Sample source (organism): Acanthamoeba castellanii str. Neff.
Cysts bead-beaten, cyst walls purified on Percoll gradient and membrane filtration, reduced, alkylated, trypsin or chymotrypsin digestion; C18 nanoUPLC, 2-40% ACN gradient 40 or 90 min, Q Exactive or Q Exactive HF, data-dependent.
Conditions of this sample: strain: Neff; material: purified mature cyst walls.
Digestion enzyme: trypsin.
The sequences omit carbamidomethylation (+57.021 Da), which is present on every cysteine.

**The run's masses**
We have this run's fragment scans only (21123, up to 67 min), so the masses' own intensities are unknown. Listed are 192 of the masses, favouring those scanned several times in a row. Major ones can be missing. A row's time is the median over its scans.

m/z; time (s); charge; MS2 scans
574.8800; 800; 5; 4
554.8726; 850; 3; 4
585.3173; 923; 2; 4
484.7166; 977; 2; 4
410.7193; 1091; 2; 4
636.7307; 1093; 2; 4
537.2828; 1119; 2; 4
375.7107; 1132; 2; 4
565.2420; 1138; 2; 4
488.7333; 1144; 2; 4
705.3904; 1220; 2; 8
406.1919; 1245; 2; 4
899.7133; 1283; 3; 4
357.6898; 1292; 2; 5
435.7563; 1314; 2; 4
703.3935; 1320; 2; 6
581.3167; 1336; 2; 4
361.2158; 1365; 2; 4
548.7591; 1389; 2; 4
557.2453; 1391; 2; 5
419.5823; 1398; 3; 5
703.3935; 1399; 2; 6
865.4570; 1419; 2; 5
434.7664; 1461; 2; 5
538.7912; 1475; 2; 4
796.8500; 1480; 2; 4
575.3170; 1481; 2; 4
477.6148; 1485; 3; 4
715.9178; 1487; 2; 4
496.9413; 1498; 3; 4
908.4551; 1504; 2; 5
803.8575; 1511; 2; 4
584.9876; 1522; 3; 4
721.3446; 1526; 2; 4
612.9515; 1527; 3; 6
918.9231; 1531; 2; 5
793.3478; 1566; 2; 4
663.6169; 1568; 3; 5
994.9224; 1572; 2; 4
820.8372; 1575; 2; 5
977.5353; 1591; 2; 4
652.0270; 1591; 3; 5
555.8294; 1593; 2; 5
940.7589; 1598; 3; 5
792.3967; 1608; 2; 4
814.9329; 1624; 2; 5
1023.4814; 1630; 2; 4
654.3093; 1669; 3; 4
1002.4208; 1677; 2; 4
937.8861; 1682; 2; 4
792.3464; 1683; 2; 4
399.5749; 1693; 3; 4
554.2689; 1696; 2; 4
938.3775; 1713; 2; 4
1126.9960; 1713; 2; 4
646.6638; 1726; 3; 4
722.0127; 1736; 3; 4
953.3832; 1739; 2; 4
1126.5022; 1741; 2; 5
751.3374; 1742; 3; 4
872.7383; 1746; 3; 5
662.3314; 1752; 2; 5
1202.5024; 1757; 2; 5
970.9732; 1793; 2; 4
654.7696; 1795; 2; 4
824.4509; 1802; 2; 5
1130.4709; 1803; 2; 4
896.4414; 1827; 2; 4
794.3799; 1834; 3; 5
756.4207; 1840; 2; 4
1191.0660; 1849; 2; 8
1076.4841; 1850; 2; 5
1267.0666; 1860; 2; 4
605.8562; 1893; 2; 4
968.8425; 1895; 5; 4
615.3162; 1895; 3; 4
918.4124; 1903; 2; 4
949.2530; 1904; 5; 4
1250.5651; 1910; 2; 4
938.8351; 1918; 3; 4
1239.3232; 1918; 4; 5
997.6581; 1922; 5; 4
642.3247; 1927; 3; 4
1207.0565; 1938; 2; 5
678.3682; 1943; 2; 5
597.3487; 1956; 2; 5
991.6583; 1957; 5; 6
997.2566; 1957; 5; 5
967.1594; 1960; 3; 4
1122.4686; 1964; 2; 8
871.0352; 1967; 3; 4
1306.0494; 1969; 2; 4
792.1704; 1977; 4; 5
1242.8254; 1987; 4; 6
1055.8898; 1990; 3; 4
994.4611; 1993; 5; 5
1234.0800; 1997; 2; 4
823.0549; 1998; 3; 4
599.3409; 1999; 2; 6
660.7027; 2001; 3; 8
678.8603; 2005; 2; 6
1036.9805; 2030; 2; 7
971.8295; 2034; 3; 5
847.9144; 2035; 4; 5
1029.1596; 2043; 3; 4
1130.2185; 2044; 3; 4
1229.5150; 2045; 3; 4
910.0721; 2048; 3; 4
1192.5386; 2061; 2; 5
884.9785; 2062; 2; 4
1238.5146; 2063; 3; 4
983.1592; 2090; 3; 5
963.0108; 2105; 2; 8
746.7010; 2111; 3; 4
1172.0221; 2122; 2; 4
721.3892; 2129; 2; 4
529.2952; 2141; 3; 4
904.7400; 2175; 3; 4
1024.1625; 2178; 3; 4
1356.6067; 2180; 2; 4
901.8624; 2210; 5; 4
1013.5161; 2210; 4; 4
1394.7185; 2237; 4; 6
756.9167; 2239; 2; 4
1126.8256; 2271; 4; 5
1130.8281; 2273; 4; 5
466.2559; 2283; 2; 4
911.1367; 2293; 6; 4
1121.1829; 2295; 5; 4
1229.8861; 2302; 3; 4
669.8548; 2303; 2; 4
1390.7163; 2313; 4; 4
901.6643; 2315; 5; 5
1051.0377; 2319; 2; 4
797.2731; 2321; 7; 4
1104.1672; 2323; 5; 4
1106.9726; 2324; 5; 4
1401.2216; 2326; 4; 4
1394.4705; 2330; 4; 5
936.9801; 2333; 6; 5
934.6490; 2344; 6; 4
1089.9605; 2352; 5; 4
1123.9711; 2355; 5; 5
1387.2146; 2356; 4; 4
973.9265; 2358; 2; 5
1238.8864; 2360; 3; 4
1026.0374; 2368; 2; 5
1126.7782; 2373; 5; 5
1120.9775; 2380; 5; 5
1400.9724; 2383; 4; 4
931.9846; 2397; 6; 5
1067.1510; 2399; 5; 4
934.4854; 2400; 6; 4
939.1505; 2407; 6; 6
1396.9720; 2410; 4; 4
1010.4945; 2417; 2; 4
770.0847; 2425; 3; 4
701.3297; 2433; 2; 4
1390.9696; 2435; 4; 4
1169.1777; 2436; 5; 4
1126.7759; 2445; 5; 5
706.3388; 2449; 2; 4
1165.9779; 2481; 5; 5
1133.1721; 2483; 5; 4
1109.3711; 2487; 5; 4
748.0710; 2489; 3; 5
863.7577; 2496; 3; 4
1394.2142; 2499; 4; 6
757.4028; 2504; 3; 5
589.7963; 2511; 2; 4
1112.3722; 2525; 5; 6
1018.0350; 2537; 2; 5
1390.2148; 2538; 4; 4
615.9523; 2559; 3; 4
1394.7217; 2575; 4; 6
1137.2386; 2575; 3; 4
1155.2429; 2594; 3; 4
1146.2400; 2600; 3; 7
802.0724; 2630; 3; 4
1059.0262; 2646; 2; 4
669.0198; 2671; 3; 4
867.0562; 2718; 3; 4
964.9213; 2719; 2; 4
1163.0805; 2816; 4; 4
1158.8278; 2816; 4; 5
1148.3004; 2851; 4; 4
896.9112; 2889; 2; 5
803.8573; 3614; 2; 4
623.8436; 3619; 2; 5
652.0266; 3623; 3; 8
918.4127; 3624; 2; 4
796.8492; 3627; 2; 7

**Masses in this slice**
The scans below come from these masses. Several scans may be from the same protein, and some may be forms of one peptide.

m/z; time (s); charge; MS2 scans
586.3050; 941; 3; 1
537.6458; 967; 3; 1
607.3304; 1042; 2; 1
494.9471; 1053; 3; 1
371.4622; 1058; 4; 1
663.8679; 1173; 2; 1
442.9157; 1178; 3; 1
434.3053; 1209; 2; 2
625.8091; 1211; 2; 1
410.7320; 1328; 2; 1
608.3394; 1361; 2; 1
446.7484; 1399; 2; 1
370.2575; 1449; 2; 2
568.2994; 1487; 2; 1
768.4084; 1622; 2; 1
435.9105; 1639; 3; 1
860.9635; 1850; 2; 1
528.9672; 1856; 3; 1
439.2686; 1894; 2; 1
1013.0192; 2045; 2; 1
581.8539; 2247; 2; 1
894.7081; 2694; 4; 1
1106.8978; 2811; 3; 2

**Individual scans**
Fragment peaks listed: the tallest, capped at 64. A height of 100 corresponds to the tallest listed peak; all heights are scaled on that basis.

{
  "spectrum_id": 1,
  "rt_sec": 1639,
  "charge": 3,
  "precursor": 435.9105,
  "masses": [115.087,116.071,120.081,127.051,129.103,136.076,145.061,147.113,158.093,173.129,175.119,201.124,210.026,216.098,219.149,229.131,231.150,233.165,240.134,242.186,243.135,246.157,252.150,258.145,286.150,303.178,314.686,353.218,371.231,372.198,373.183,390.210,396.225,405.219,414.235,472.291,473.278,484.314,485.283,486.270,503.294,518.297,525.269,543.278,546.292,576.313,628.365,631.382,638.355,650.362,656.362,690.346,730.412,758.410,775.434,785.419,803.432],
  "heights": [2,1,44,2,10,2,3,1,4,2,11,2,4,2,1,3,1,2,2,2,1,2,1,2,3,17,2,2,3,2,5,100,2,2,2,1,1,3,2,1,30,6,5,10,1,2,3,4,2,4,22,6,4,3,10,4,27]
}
Candidates, best first:
- GDLKELFISGAR | 99%
Protein: 40S ribosomal protein S7 (ACA1_036040, L8HEU0)
Interpreted peaks:
175.119 → y1
246.157 → y2
303.178 → y3
390.210 → y4
503.294 → y5
252.150 → y5^2
650.362 → y6
414.235 → b4
543.278 → b5
656.362 → b6
803.432 → b7
158.093 → y1-NH3
229.131 → y2-NH3
286.150 → y3-NH3
372.198 → y4-H2O
373.183 → y4-NH3
485.283 → y5-H2O
486.270 → y5-NH3
396.225 → b4-H2O
525.269 → b5-H2O
638.355 → b6-H2O
785.419 → b7-H2O
145.061 → a2
258.145 → a3
628.365 → a6
775.434 → a7
173.129 → IS-CO internal
201.124 → IS internal
216.098 → SGA internal
242.186 → LK internal
243.135 → EL internal
353.218 → LKE-H2O internal
371.231 → LKE internal
484.314 → LKEL internal
518.297 → KELF internal
120.081 → imm. F

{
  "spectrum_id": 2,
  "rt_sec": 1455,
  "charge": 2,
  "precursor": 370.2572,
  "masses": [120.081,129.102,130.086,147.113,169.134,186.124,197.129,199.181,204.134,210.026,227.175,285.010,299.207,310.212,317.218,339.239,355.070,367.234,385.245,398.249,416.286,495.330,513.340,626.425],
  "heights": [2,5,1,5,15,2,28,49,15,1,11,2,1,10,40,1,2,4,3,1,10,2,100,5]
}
Candidates, best first:
- ILPVIGK | 99%
Protein: 40S ribosomal protein S7 (ACA1_036040, L8HEU0)
Interpreted peaks:
147.113 → y1
204.134 → y2
317.218 → y3
416.286 → y4
513.340 → y5
626.425 → y6
227.175 → b2
129.102 → y1-H2O
130.086 → y1-NH3
186.124 → y2-H2O
299.207 → y3-H2O
199.181 → a2
169.134 → PV-CO internal
197.129 → PV internal
310.212 → LPV internal
367.234 → PVIG internal

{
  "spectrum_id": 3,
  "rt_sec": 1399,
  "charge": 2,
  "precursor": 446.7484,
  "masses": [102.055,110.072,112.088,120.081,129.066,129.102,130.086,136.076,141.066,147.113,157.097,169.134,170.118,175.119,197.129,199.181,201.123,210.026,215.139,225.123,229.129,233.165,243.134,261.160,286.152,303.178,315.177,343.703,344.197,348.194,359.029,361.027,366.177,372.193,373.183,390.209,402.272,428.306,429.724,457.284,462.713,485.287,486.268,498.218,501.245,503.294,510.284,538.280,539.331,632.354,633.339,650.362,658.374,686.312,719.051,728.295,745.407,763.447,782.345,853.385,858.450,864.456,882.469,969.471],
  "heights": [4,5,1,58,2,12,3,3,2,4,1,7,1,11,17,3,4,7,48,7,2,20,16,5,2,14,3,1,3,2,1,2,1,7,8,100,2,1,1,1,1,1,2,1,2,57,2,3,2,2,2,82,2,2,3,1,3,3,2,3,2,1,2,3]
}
Relative to scan 1, the neutral mass is about 413.23 Da lighter. Recurring here: scan 1's y1, y3 and y6. Moved by the same mass: scan 1's b6 to 243.134 (b2 here).
Candidates, best first:
- ELFISGAR | 99%
Protein: 40S ribosomal protein S7 (ACA1_036040, L8HEU0)
Interpreted peaks:
175.119 → y1
303.178 → y3
650.362 → y6
763.447 → y7
243.134 → b2
229.129 → y2-NH3
286.152 → y3-NH3
373.183 → y4-NH3
485.287 → y5-H2O
486.268 → y5-NH3
632.354 → y6-H2O
633.339 → y6-NH3
225.123 → b2-H2O
372.193 → b3-H2O
102.055 → a1
215.139 → a2
129.066 → GA internal
201.123 → IS internal
233.165 → LF-CO internal
261.160 → LF internal
348.194 → FIS internal
112.088 → imm. R-NH3
120.081 → imm. F

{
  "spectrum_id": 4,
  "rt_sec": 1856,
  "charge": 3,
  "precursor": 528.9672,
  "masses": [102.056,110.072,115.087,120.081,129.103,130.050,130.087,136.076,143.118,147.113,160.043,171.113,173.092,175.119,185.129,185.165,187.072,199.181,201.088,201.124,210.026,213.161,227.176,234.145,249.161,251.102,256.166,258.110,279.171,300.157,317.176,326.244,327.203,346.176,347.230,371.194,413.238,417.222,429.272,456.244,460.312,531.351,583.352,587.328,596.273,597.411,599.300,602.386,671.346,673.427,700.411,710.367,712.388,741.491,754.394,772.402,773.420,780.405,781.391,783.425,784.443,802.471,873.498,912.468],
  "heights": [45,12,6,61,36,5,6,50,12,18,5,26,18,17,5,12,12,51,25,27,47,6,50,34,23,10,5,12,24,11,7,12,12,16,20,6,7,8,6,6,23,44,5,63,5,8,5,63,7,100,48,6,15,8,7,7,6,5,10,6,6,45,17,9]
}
Candidates, best first:
- IIVAEGEAEAAALISK | 99%
Protein: Prohibitin (ACA1_291550, L8HJF7)
Interpreted peaks:
147.113 → y1
234.145 → y2
347.230 → y3
460.312 → y4
531.351 → y5
602.386 → y6
673.427 → y7
802.471 → y8
873.498 → y9
227.176 → b2
326.244 → b3
583.352 → b6
712.388 → b7
783.425 → b8
912.468 → b9
129.103 → y1-H2O
130.087 → y1-NH3
671.346 → y14-NH3^2
199.181 → a2
143.118 → VA-CO internal
171.113 → VA internal
173.092 → AE-CO internal
185.129 → AL internal
185.165 → IV-CO internal
187.072 → EG internal
201.088 → AE internal
201.124 → IS internal
213.161 → IV internal
256.166 → AAL internal
258.110 → AEG internal
300.157 → VAE internal
327.203 → AAAL internal
413.238 → IVAE internal
102.056 → imm. E

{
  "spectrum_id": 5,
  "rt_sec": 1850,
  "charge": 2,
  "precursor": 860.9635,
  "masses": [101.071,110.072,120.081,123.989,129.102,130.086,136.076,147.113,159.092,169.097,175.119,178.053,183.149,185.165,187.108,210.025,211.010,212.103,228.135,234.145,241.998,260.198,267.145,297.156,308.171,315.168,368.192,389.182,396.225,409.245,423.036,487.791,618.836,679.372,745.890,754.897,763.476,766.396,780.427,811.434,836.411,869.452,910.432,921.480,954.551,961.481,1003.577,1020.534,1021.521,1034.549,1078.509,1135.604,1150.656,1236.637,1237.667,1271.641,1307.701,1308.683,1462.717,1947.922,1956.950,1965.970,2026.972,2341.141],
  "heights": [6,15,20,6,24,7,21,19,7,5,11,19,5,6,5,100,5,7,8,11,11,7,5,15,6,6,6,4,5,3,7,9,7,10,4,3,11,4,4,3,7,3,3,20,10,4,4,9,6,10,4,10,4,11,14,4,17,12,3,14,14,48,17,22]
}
Candidates, best first:
- AGVSVATTLNQFNAISK | 99%
Protein: Alkaline phosphatase (ACA1_194910, L8H4F3)
Interpreted peaks:
147.113 → y1
234.145 → y2
679.372 → y6
921.480 → y8
1034.549 → y9
1135.604 → y10
1236.637 → y11
618.836 → y11^2
1307.701 → y12
228.135 → b3
315.168 → b4
129.102 → y1-H2O
130.086 → y1-NH3
297.156 → b4-H2O
396.225 → b5-H2O
101.071 → a2
120.081 → imm. F

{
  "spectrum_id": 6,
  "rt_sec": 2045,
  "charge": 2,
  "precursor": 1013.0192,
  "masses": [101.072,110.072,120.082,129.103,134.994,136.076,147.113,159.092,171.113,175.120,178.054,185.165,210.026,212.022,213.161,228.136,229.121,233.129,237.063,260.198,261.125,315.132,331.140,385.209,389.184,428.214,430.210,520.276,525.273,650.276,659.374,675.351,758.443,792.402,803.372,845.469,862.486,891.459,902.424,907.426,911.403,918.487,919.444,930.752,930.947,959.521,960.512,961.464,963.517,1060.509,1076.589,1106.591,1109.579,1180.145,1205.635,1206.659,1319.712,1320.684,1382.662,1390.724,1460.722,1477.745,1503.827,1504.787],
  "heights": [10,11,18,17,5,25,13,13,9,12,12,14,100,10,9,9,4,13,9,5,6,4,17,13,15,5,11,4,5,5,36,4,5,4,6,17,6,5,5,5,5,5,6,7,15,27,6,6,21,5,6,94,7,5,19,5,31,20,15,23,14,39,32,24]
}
Candidates, best first:
- LGVDYSANVFNSVGNEVLK | 99%
Protein: Prohibitin (ACA1_291550, L8HJF7)
Interpreted peaks:
147.113 → y1
260.198 → y2
659.374 → y6
758.443 → y7
845.469 → y8
959.521 → y9
1106.591 → y10
1205.635 → y11
1319.712 → y12
1390.724 → y13
1477.745 → y14
171.113 → b2
385.209 → b4
919.444 → b9
129.103 → y1-H2O
1460.722 → y14-NH3
803.372 → b8-NH3
902.424 → b9-NH3
891.459 → a9
185.165 → VL-CO internal
213.161 → VL internal
229.121 → EV internal
120.082 → imm. F
136.076 → imm. Y

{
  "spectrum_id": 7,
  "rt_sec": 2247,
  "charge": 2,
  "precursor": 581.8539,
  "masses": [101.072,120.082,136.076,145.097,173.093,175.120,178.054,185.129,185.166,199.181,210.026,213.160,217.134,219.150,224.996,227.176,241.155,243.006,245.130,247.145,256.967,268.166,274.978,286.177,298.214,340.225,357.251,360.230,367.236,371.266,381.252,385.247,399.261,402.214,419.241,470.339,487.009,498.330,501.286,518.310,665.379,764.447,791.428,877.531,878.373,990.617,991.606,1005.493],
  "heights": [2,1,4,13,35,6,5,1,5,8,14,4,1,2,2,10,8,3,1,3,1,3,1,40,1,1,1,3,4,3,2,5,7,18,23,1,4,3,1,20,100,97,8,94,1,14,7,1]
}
Candidates, best first:
- TAILVFVPFR | 99%
Protein: 40S ribosomal protein S7 (ACA1_036040, L8HEU0)
Interpreted peaks:
175.120 → y1
419.241 → y3
518.310 → y4
665.379 → y5
764.447 → y6
877.531 → y7
990.617 → y8
173.093 → b2
286.177 → b3
399.261 → b4
498.330 → b5
402.214 → y3-NH3
501.286 → y4-NH3
268.166 → b3-H2O
381.252 → b4-H2O
145.097 → a2
371.266 → a4
470.339 → a5
185.129 → AI internal
185.166 → LV-CO internal
199.181 → IL-CO internal
213.160 → LV internal
217.134 → PF-CO internal
219.150 → VF-CO internal
227.176 → IL internal
245.130 → PF internal
247.145 → VF internal
298.214 → AIL internal
360.230 → LVF internal
120.082 → imm. F

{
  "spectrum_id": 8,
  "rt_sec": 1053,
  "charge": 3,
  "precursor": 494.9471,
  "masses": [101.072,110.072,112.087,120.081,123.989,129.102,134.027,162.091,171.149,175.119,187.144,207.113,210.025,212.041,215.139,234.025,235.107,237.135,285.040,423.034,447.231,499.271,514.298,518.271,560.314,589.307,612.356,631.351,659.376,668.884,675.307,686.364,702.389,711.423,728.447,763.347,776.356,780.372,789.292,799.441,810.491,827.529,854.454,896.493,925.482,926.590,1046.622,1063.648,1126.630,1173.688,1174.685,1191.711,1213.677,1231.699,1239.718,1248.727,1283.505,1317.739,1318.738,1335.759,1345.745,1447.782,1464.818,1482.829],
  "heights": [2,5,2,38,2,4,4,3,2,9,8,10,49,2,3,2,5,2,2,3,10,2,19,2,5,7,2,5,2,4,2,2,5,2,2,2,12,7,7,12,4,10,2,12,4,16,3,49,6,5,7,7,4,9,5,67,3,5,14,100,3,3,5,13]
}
Candidates, best first:
- FSGQHVVVIANRR | 99%
Protein: 40S ribosomal protein S7 (ACA1_036040, L8HEU0)
Interpreted peaks:
175.119 → y1
728.447 → y6
827.529 → y7
926.590 → y8
1063.648 → y9
1191.711 → y10
1248.727 → y11
1335.759 → y12
235.107 → b2
854.454 → b8
499.271 → y4-NH3
612.356 → y5-NH3
711.423 → y6-NH3
810.491 → y7-NH3
1046.622 → y9-NH3
1174.685 → y10-NH3
1231.699 → y11-NH3
1317.739 → y12-H2O
1318.738 → y12-NH3
659.376 → y12-H2O^2
207.113 → a2
1482.829 → p
237.135 → HV internal
101.072 → imm. Q
110.072 → imm. H
112.087 → imm. R-NH3
120.081 → imm. F

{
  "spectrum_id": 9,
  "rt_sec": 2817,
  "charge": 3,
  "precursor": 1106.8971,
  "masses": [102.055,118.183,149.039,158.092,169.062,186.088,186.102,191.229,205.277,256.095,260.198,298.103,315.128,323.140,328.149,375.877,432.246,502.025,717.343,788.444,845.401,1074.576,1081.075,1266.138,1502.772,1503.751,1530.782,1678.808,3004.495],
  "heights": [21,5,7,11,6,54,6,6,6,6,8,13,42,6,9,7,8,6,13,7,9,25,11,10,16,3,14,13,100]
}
Candidates, best first:
- NAEPTEFELQVAQALFDLEVNATDLKGDLK | 60%
- another sequence or form | 40%
Protein: 40S ribosomal protein S7 (ACA1_036040, L8HEU0), if the peptide is right
Interpreted peaks:
260.198 → y2
432.246 → y4
788.444 → y7
1074.576 → y10
1530.782 → y14
3004.495 → y27
1502.772 → y27^2
186.088 → b2
315.128 → b3
169.062 → b2-NH3
298.103 → b3-NH3
158.092 → a2
328.149 → EPT internal
717.343 → PTEFEL internal
102.055 → imm. E

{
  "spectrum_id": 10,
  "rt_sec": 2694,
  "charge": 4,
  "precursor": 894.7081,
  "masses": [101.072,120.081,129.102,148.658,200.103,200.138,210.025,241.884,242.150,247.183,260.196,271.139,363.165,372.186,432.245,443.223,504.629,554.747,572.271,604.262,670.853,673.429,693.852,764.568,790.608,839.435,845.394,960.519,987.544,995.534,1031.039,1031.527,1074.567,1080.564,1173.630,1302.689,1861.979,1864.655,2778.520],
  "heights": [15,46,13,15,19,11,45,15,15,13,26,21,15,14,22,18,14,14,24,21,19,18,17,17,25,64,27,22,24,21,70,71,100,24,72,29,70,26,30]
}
Candidates, best first:
- EKNAEPTEFELQVAQALFDLEVNATDLKGDLK | 90%
Protein: 40S ribosomal protein S7 (ACA1_036040, L8HEU0)
Interpreted peaks:
260.196 → y2
432.245 → y4
673.429 → y6
960.519 → y9
1074.567 → y10
1173.630 → y11
1302.689 → y12
839.435 → y15^2
1861.979 → y17
995.534 → y18^2
1031.039 → y19^2
1080.564 → y20^2
372.186 → b3
443.223 → b4
572.271 → b5
129.102 → y1-H2O
200.103 → AQ internal
242.150 → LQ internal
271.139 → AQA internal
604.262 → PTEFE internal
101.072 → imm. Q
120.081 → imm. F

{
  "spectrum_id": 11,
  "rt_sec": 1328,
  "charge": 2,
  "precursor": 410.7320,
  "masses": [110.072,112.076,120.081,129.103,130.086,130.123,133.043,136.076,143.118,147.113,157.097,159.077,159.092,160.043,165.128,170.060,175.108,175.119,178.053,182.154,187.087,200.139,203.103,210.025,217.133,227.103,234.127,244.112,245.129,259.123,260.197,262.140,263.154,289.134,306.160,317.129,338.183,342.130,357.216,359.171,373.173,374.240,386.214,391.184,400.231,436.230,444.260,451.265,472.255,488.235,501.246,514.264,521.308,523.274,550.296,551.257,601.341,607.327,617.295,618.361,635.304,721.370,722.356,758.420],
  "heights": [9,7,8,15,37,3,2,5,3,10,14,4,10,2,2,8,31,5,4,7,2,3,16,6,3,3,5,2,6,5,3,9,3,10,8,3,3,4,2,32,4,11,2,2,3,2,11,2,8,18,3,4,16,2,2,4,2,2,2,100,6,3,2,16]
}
Candidates, best first:
- TTPFNIK | 98%
Protein: Prohibitin (ACA1_291550, L8HJF7)
Interpreted peaks:
147.113 → y1
260.197 → y2
374.240 → y3
521.308 → y4
618.361 → y5
203.103 → b2
129.103 → y1-H2O
130.086 → y1-NH3
357.216 → y3-NH3
175.108 → a2
217.133 → PF-CO internal
245.129 → PF internal
359.171 → PFN internal
472.255 → PFNI internal
120.081 → imm. F

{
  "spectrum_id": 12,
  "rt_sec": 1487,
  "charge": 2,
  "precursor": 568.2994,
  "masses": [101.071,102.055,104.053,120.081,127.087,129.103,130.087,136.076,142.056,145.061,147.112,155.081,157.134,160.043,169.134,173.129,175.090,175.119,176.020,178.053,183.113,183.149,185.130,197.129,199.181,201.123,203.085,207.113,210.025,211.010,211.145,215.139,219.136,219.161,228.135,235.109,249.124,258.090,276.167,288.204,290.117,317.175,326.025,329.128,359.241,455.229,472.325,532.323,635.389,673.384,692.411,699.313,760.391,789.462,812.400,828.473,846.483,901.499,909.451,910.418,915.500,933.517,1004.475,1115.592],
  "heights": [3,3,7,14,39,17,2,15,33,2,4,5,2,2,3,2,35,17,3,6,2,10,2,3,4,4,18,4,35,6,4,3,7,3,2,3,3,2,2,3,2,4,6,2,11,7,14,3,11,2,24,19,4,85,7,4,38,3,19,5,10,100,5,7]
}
Candidates, best first:
- AMSGPGYIALR | 99%
Protein: Prohibitin (ACA1_291550, L8HJF7)
Interpreted peaks:
175.119 → y1
288.204 → y2
359.241 → y3
472.325 → y4
635.389 → y5
692.411 → y6
789.462 → y7
846.483 → y8
933.517 → y9
203.085 → b2
290.117 → b3
915.500 → y9-H2O
329.128 → b4-H2O
175.090 → a2
127.087 → GP-CO internal
145.061 → SG internal
155.081 → GP internal
157.134 → IA-CO internal
185.130 → IA internal
104.053 → imm. M
136.076 → imm. Y

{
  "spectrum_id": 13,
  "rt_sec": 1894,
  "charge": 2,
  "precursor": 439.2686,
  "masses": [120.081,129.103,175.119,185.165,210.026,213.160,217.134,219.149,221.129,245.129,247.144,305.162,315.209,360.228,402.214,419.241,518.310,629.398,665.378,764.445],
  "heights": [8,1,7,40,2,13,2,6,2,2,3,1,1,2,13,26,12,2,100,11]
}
Against scan 7, the neutral mass is about 285.17 Da lighter. Shared peaks include scan 7's y1, y3, y4, y5 and y6. Shifted by that mass: scan 7's b5 to 213.160 (b2 here).
Candidates, best first:
- LVFVPFR | 99%
Protein: 40S ribosomal protein S7 (ACA1_036040, L8HEU0)
Interpreted peaks:
175.119 → y1
419.241 → y3
518.310 → y4
665.378 → y5
764.445 → y6
213.160 → b2
360.228 → b3
305.162 → y2-NH3
402.214 → y3-NH3
185.165 → a2
217.134 → PF-CO internal
219.149 → VF-CO internal
245.129 → PF internal
247.144 → VF internal
120.081 → imm. F

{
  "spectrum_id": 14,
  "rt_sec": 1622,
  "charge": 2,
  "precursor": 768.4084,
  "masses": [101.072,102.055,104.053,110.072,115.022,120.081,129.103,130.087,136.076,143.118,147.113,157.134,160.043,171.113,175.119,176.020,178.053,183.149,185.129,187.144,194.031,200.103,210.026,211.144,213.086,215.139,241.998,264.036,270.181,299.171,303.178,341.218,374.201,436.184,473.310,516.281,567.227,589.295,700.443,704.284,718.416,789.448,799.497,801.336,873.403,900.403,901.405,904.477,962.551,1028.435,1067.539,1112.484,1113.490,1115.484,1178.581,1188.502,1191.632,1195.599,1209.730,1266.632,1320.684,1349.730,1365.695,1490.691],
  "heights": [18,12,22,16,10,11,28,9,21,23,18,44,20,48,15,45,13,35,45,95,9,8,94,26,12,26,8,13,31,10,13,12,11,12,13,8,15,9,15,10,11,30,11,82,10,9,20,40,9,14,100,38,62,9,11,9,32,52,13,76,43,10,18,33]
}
Candidates, best first:
- AVVAQYDATELISR | 99%
Protein: Prohibitin (ACA1_291550, L8HJF7)
Interpreted peaks:
175.119 → y1
718.416 → y6
789.448 → y7
904.477 → y8
1067.539 → y9
1195.599 → y10
1266.632 → y11
1365.695 → y12
171.113 → b2
270.181 → b3
341.218 → b4
1178.581 → y10-NH3
589.295 → y10-H2O^2
143.118 → a2
299.171 → VAQ internal
101.072 → imm. Q
102.055 → imm. E
136.076 → imm. Y

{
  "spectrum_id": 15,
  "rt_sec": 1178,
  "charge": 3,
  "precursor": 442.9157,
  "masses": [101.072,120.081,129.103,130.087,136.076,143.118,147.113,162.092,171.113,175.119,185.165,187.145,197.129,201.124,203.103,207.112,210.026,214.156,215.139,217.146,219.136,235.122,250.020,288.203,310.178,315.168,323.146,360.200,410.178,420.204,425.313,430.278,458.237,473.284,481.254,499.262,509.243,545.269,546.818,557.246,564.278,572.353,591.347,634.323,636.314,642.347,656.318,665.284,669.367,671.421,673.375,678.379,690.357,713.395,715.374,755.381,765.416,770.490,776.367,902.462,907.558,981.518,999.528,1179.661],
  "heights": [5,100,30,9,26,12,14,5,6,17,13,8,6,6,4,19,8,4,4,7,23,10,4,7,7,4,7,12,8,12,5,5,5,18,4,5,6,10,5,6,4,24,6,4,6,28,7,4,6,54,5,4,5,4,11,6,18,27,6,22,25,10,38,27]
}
Compared with scan 8, this peptide measures about 156.09 Da lighter. Recurring here: scan 8's y1. Moved by the same mass: scan 8's y6 to 572.353 (y5 here), y7 to 671.421 (y6 here), y8 to 770.490 (y7 here), y12 to 1179.661 (y11 here).
Candidates, best first:
- FSGQHVVVIANR | 99%
Protein: 40S ribosomal protein S7 (ACA1_036040, L8HEU0)
Interpreted peaks:
175.119 → y1
360.200 → y3
473.284 → y4
572.353 → y5
671.421 → y6
770.490 → y7
546.818 → y10^2
1179.661 → y11
557.246 → b5
656.318 → b6
755.381 → b7
207.112 → a2
323.146 → GQH internal
410.178 → SGQH internal
101.072 → imm. Q
120.081 → imm. F

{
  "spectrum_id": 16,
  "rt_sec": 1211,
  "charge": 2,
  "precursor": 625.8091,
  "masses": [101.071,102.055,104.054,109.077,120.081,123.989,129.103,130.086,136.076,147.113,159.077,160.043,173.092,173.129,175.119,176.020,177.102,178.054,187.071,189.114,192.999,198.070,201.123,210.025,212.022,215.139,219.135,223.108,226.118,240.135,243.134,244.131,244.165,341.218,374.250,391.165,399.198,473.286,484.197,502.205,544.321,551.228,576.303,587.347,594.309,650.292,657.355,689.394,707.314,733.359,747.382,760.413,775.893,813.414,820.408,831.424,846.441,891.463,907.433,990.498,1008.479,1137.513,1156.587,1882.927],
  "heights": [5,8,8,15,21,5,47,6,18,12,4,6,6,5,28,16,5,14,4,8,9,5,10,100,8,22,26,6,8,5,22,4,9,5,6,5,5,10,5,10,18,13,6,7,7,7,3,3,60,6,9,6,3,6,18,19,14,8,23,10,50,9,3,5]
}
Candidates, best first:
- IETSLGVTCDR | 99%
Protein: Glycolipid transfer protein (GLTP), putative (ACA1_188340, L8GUX0)
Interpreted peaks:
175.119 → y1
551.228 → y4
650.292 → y5
707.314 → y6
820.408 → y7
907.433 → y8
1008.479 → y9
1137.513 → y10
243.134 → b2
215.139 → a2
102.055 → imm. E

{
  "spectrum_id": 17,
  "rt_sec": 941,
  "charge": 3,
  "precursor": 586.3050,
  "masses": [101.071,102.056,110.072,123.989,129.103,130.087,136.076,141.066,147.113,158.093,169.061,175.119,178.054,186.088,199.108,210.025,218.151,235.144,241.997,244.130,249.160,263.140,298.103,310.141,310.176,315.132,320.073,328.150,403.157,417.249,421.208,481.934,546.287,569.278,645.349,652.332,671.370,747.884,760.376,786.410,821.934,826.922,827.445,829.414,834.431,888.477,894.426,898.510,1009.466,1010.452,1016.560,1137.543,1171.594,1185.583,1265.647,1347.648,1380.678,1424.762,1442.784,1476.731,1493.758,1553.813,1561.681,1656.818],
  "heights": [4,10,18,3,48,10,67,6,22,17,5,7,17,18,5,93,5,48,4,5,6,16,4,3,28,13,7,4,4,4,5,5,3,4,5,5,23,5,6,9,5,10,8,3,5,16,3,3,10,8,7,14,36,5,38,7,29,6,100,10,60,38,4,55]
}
Candidates, best first:
- VYLDKKDQNNVEYK with an M+1 precursor | 99%
Protein: 40S ribosomal protein S7 (ACA1_036040, L8HEU0)
Interpreted peaks:
147.113 → y1
310.176 → y2
652.332 → y5
894.426 → y7
1009.466 → y8
1137.543 → y9
569.278 → y9^2
1265.647 → y10
1380.678 → y11
1493.758 → y12
1656.818 → y13
263.140 → b2
129.103 → y1-H2O
130.087 → y1-NH3
421.208 → y3-H2O
1476.731 → y12-NH3
235.144 → a2
244.130 → DK internal
101.071 → imm. Q
102.056 → imm. E
136.076 → imm. Y

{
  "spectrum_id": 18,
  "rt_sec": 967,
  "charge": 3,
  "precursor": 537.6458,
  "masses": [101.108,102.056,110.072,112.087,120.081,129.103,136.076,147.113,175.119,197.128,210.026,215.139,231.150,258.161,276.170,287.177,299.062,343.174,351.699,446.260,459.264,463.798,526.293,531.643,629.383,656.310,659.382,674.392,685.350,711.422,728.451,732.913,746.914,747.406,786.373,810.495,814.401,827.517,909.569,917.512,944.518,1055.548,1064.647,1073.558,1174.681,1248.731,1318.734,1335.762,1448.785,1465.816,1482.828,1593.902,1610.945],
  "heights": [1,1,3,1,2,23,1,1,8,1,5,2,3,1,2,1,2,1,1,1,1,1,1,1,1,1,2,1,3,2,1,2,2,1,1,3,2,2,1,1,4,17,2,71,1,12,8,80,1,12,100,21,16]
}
Against scan 8, this peptide measures about 128.10 Da heavier. The peaks in common include scan 8's y1, y6, y7, y11 and y12.
Candidates, best first:
- KFSGQHVVVIANRR | 99%
Protein: 40S ribosomal protein S7 (ACA1_036040, L8HEU0)
Interpreted peaks:
175.119 → y1
629.383 → y5
728.451 → y6
827.517 → y7
463.798 → y8^2
1248.731 → y11
1335.762 → y12
1482.828 → y13
276.170 → b2
343.174 → b6^2
711.422 → y6-NH3
810.495 → y7-NH3
909.569 → y8-NH3
1174.681 → y10-NH3
1318.734 → y12-NH3
659.382 → y12-H2O^2
732.913 → y13-H2O^2
258.161 → b2-H2O
101.108 → a1
531.643 → p-H2O^3
110.072 → imm. H
112.087 → imm. R-NH3
120.081 → imm. F

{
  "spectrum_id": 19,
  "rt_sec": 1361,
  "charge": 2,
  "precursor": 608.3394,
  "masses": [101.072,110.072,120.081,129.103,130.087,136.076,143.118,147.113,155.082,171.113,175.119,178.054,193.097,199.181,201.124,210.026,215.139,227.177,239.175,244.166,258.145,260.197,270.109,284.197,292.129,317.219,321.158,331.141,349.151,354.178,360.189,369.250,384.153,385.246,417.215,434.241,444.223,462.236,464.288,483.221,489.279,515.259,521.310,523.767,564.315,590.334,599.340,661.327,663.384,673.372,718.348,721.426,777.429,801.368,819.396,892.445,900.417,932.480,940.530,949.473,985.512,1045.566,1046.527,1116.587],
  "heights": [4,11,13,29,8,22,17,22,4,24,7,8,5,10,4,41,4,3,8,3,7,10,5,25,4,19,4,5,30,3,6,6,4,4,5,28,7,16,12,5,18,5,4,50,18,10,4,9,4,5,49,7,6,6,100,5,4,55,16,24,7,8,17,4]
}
Candidates, best first:
- VAIITGGDSGIGR | 99%
Protein: Seed maturation protein PM34, putative (ACA1_301710, L8HID7)
Interpreted peaks:
175.119 → y1
489.279 → y5
661.327 → y7
718.348 → y8
819.396 → y9
932.480 → y10
1045.566 → y11
171.113 → b2
284.197 → b3
143.118 → a2
258.145 → SGI internal
385.246 → IITG internal

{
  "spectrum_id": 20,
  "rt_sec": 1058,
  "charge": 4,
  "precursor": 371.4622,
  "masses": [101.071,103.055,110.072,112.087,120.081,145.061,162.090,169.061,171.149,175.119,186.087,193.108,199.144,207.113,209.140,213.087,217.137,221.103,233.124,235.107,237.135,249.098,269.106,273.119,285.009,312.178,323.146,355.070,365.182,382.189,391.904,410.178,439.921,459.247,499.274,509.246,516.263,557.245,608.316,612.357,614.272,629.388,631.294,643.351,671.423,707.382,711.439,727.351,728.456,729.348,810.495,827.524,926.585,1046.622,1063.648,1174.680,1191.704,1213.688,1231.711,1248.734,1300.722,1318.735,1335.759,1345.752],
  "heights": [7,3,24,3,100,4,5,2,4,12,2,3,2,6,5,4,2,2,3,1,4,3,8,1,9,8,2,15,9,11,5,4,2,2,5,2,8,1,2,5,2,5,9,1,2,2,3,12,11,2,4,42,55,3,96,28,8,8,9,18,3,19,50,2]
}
The same neutral mass as scan 8, in a different charge state and at about the same time. Recurring here: scan 8's y1, y6, y7, y8, y9, y10, y11 and y12.
Candidates, best first:
- FSGQHVVVIANRR | 99%
Protein: 40S ribosomal protein S7 (ACA1_036040, L8HEU0)
Interpreted peaks:
175.119 → y1
629.388 → y5
728.456 → y6
827.524 → y7
926.585 → y8
1063.648 → y9
1191.704 → y10
1248.734 → y11
1335.759 → y12
235.107 → b2
557.245 → b5
499.274 → y4-NH3
612.357 → y5-NH3
711.439 → y6-NH3
810.495 → y7-NH3
1046.622 → y9-NH3
1174.680 → y10-NH3
1231.711 → y11-NH3
1318.735 → y12-NH3
207.113 → a2
145.061 → SG internal
171.149 → VV-CO internal
186.087 → GQ internal
199.144 → VV internal
209.140 → HV-CO internal
237.135 → HV internal
273.119 → SGQ internal
323.146 → GQH internal
410.178 → SGQH internal
101.071 → imm. Q
110.072 → imm. H
112.087 → imm. R-NH3
120.081 → imm. F

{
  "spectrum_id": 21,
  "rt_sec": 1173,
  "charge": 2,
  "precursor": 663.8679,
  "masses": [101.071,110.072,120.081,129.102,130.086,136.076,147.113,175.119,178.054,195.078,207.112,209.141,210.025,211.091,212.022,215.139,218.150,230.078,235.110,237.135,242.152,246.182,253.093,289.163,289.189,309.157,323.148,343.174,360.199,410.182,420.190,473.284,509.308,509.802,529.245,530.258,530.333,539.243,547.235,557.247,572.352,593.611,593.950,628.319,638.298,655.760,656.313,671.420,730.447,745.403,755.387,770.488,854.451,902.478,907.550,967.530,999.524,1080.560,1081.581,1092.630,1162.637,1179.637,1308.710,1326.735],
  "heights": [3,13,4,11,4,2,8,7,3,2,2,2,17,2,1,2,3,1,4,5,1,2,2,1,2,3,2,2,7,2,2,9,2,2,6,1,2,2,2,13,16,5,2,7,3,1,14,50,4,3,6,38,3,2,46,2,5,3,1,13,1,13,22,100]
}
Same neutral mass as scan 15, in a different charge state and at about the same time. The peaks in common include that scan's b6, b7, y1, y3, y4, y5, y6 and y7.
Candidates, best first:
- FSGQHVVVIANR | 99%
Protein: 40S ribosomal protein S7 (ACA1_036040, L8HEU0)
Interpreted peaks:
175.119 → y1
289.163 → y2
360.199 → y3
473.284 → y4
572.352 → y5
671.420 → y6
770.488 → y7
907.550 → y8
1092.630 → y10
235.110 → b2
420.190 → b4
557.247 → b5
656.313 → b6
755.387 → b7
854.451 → b8
967.530 → b9
343.174 → y3-NH3
1162.637 → y11-NH3
539.243 → b5-H2O
638.298 → b6-H2O
207.112 → a2
628.319 → a6
1326.735 → p
209.141 → HV-CO internal
237.135 → HV internal
323.148 → GQH internal
101.071 → imm. Q
110.072 → imm. H
120.081 → imm. F

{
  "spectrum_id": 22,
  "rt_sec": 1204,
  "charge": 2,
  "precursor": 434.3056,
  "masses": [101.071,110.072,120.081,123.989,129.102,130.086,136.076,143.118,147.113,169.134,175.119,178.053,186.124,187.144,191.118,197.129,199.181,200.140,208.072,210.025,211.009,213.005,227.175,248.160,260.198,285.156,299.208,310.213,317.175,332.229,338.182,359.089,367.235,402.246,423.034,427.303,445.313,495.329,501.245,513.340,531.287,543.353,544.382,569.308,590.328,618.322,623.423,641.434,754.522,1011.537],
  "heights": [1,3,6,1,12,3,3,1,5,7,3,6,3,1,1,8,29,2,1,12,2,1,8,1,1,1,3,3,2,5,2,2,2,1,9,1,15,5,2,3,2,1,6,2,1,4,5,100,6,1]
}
Relative to scan 2, the neutral mass is about 128.10 Da heavier. Shared peaks include scan 2's b2 and y1. Moved by the same mass: scan 2's y2 to 332.229 (y3 here), y3 to 445.313 (y4 here), y4 to 544.382 (y5 here), y5 to 641.434 (y6 here), y6 to 754.522 (y7 here).
Candidates, best first:
- ILPVIGKK | 98%
Protein: 40S ribosomal protein S7 (ACA1_036040, L8HEU0)
Interpreted peaks:
147.113 → y1
332.229 → y3
445.313 → y4
544.382 → y5
641.434 → y6
754.522 → y7
227.175 → b2
129.102 → y1-H2O
130.086 → y1-NH3
427.303 → y4-H2O
199.181 → a2
169.134 → PV-CO internal
186.124 → GK internal
197.129 → PV internal
299.208 → IGK internal
310.213 → LPV internal
367.235 → PVIG internal
495.329 → PVIGK internal

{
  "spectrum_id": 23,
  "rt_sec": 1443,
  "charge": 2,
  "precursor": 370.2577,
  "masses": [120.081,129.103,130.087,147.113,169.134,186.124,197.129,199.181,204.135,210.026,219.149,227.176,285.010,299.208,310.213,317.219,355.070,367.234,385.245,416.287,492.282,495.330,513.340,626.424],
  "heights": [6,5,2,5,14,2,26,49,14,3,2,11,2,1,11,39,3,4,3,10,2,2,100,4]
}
The same precursor as scan 2 and at about the same time. The peaks in common include that scan's b2, y1, y2, y3, y4, y5 and y6.
Candidates, best first:
- ILPVIGK | 99%
Protein: 40S ribosomal protein S7 (ACA1_036040, L8HEU0)
Interpreted peaks:
147.113 → y1
204.135 → y2
317.219 → y3
416.287 → y4
513.340 → y5
626.424 → y6
227.176 → b2
129.103 → y1-H2O
130.087 → y1-NH3
186.124 → y2-H2O
299.208 → y3-H2O
199.181 → a2
169.134 → PV-CO internal
197.129 → PV internal
310.213 → LPV internal
367.234 → PVIG internal

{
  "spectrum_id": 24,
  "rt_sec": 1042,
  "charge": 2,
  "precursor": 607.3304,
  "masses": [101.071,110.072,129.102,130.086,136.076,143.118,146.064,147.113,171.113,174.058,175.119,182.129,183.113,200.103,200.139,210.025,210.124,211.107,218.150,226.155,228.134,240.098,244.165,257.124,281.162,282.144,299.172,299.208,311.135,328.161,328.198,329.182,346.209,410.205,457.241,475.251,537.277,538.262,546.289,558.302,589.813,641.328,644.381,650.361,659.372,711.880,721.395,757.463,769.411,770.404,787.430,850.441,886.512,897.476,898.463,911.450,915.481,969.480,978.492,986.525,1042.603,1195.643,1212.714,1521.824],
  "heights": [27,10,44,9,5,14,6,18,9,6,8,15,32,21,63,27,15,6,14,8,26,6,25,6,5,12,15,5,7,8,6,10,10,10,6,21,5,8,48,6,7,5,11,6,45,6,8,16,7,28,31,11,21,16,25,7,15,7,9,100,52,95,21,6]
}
Candidates, best first:
- QVAQQLAEQAK | 99%
Protein: Prohibitin (ACA1_291550, L8HJF7)
Interpreted peaks:
147.113 → y1
218.150 → y2
346.209 → y3
475.251 → y4
546.289 → y5
659.372 → y6
787.430 → y7
915.481 → y8
986.525 → y9
228.134 → b2
299.172 → b3
129.102 → y1-H2O
130.086 → y1-NH3
328.198 → y3-H2O
329.182 → y3-NH3
457.241 → y4-H2O
770.404 → y7-NH3
897.476 → y8-H2O
898.463 → y8-NH3
210.124 → b2-H2O
211.107 → b2-NH3
281.162 → b3-H2O
282.144 → b3-NH3
410.205 → b4-NH3
537.277 → b5-H2O
538.262 → b5-NH3
650.361 → b6-H2O
721.395 → b7-H2O
850.441 → b8-H2O
978.492 → b9-H2O
101.071 → a1
200.139 → a2
143.118 → VA-CO internal
171.113 → VA internal
200.103 → AQ internal
257.124 → QQ internal
328.161 → AQQ internal

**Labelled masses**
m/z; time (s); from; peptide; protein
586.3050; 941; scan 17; VYLDKKDQNNVEYK with an M+1 precursor; 40S ribosomal protein S7 (L8HEU0)
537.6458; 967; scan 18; KFSGQHVVVIANRR; 40S ribosomal protein S7 (L8HEU0)
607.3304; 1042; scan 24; QVAQQLAEQAK; Prohibitin (L8HJF7)
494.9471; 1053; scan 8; FSGQHVVVIANRR; 40S ribosomal protein S7 (L8HEU0)
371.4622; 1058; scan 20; FSGQHVVVIANRR; 40S ribosomal protein S7 (L8HEU0)
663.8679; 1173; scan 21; FSGQHVVVIANR; 40S ribosomal protein S7 (L8HEU0)
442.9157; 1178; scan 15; FSGQHVVVIANR; 40S ribosomal protein S7 (L8HEU0)
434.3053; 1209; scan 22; ILPVIGKK; 40S ribosomal protein S7 (L8HEU0)
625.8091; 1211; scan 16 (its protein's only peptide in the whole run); IETSLGVTCDR; Glycolipid transfer protein (GLTP), putative (L8GUX0) (rests on one peptide)
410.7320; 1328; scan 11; TTPFNIK; Prohibitin (L8HJF7)
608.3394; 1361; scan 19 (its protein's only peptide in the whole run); VAIITGGDSGIGR; Seed maturation protein PM34, putative (L8HID7) (rests on one peptide)
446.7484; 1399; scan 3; ELFISGAR; 40S ribosomal protein S7 (L8HEU0)
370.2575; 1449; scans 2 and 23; ILPVIGK; 40S ribosomal protein S7 (L8HEU0)
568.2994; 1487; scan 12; AMSGPGYIALR; Prohibitin (L8HJF7)
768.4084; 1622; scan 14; AVVAQYDATELISR; Prohibitin (L8HJF7)
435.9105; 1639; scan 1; GDLKELFISGAR; 40S ribosomal protein S7 (L8HEU0)
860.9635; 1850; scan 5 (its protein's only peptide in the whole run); AGVSVATTLNQFNAISK; Alkaline phosphatase (L8H4F3) (rests on one peptide)
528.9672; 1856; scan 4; IIVAEGEAEAAALISK; Prohibitin (L8HJF7)
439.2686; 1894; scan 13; LVFVPFR; 40S ribosomal protein S7 (L8HEU0)
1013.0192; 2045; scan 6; LGVDYSANVFNSVGNEVLK; Prohibitin (L8HJF7)
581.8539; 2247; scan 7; TAILVFVPFR; 40S ribosomal protein S7 (L8HEU0)
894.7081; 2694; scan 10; EKNAEPTEFELQVAQALFDLEVNATDLKGDLK; 40S ribosomal protein S7 (L8HEU0)
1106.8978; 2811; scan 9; NAEPTEFELQVAQALFDLEVNATDLKGDLK (uncertain); 40S ribosomal protein S7 (L8HEU0), if the peptide is right

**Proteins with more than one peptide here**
- Scans 1, 2, 3, 7, 8, 10, 13, 15, 17, 18, 20, 21, 22 and 23: 11 peptides of 40S ribosomal protein S7 (ACA1_036040, L8HEU0). These scans cover residues 11-50, 59-68, 87-108 and 156-169 of its 189 residues. Scan 9 may belong here too.
- Scans 4, 6, 11, 12, 14 and 24: 6 peptides of Prohibitin (ACA1_291550, L8HJF7). These scans cover residues 78-84, 117-149, 194-204 and 218-244 of its 281 residues.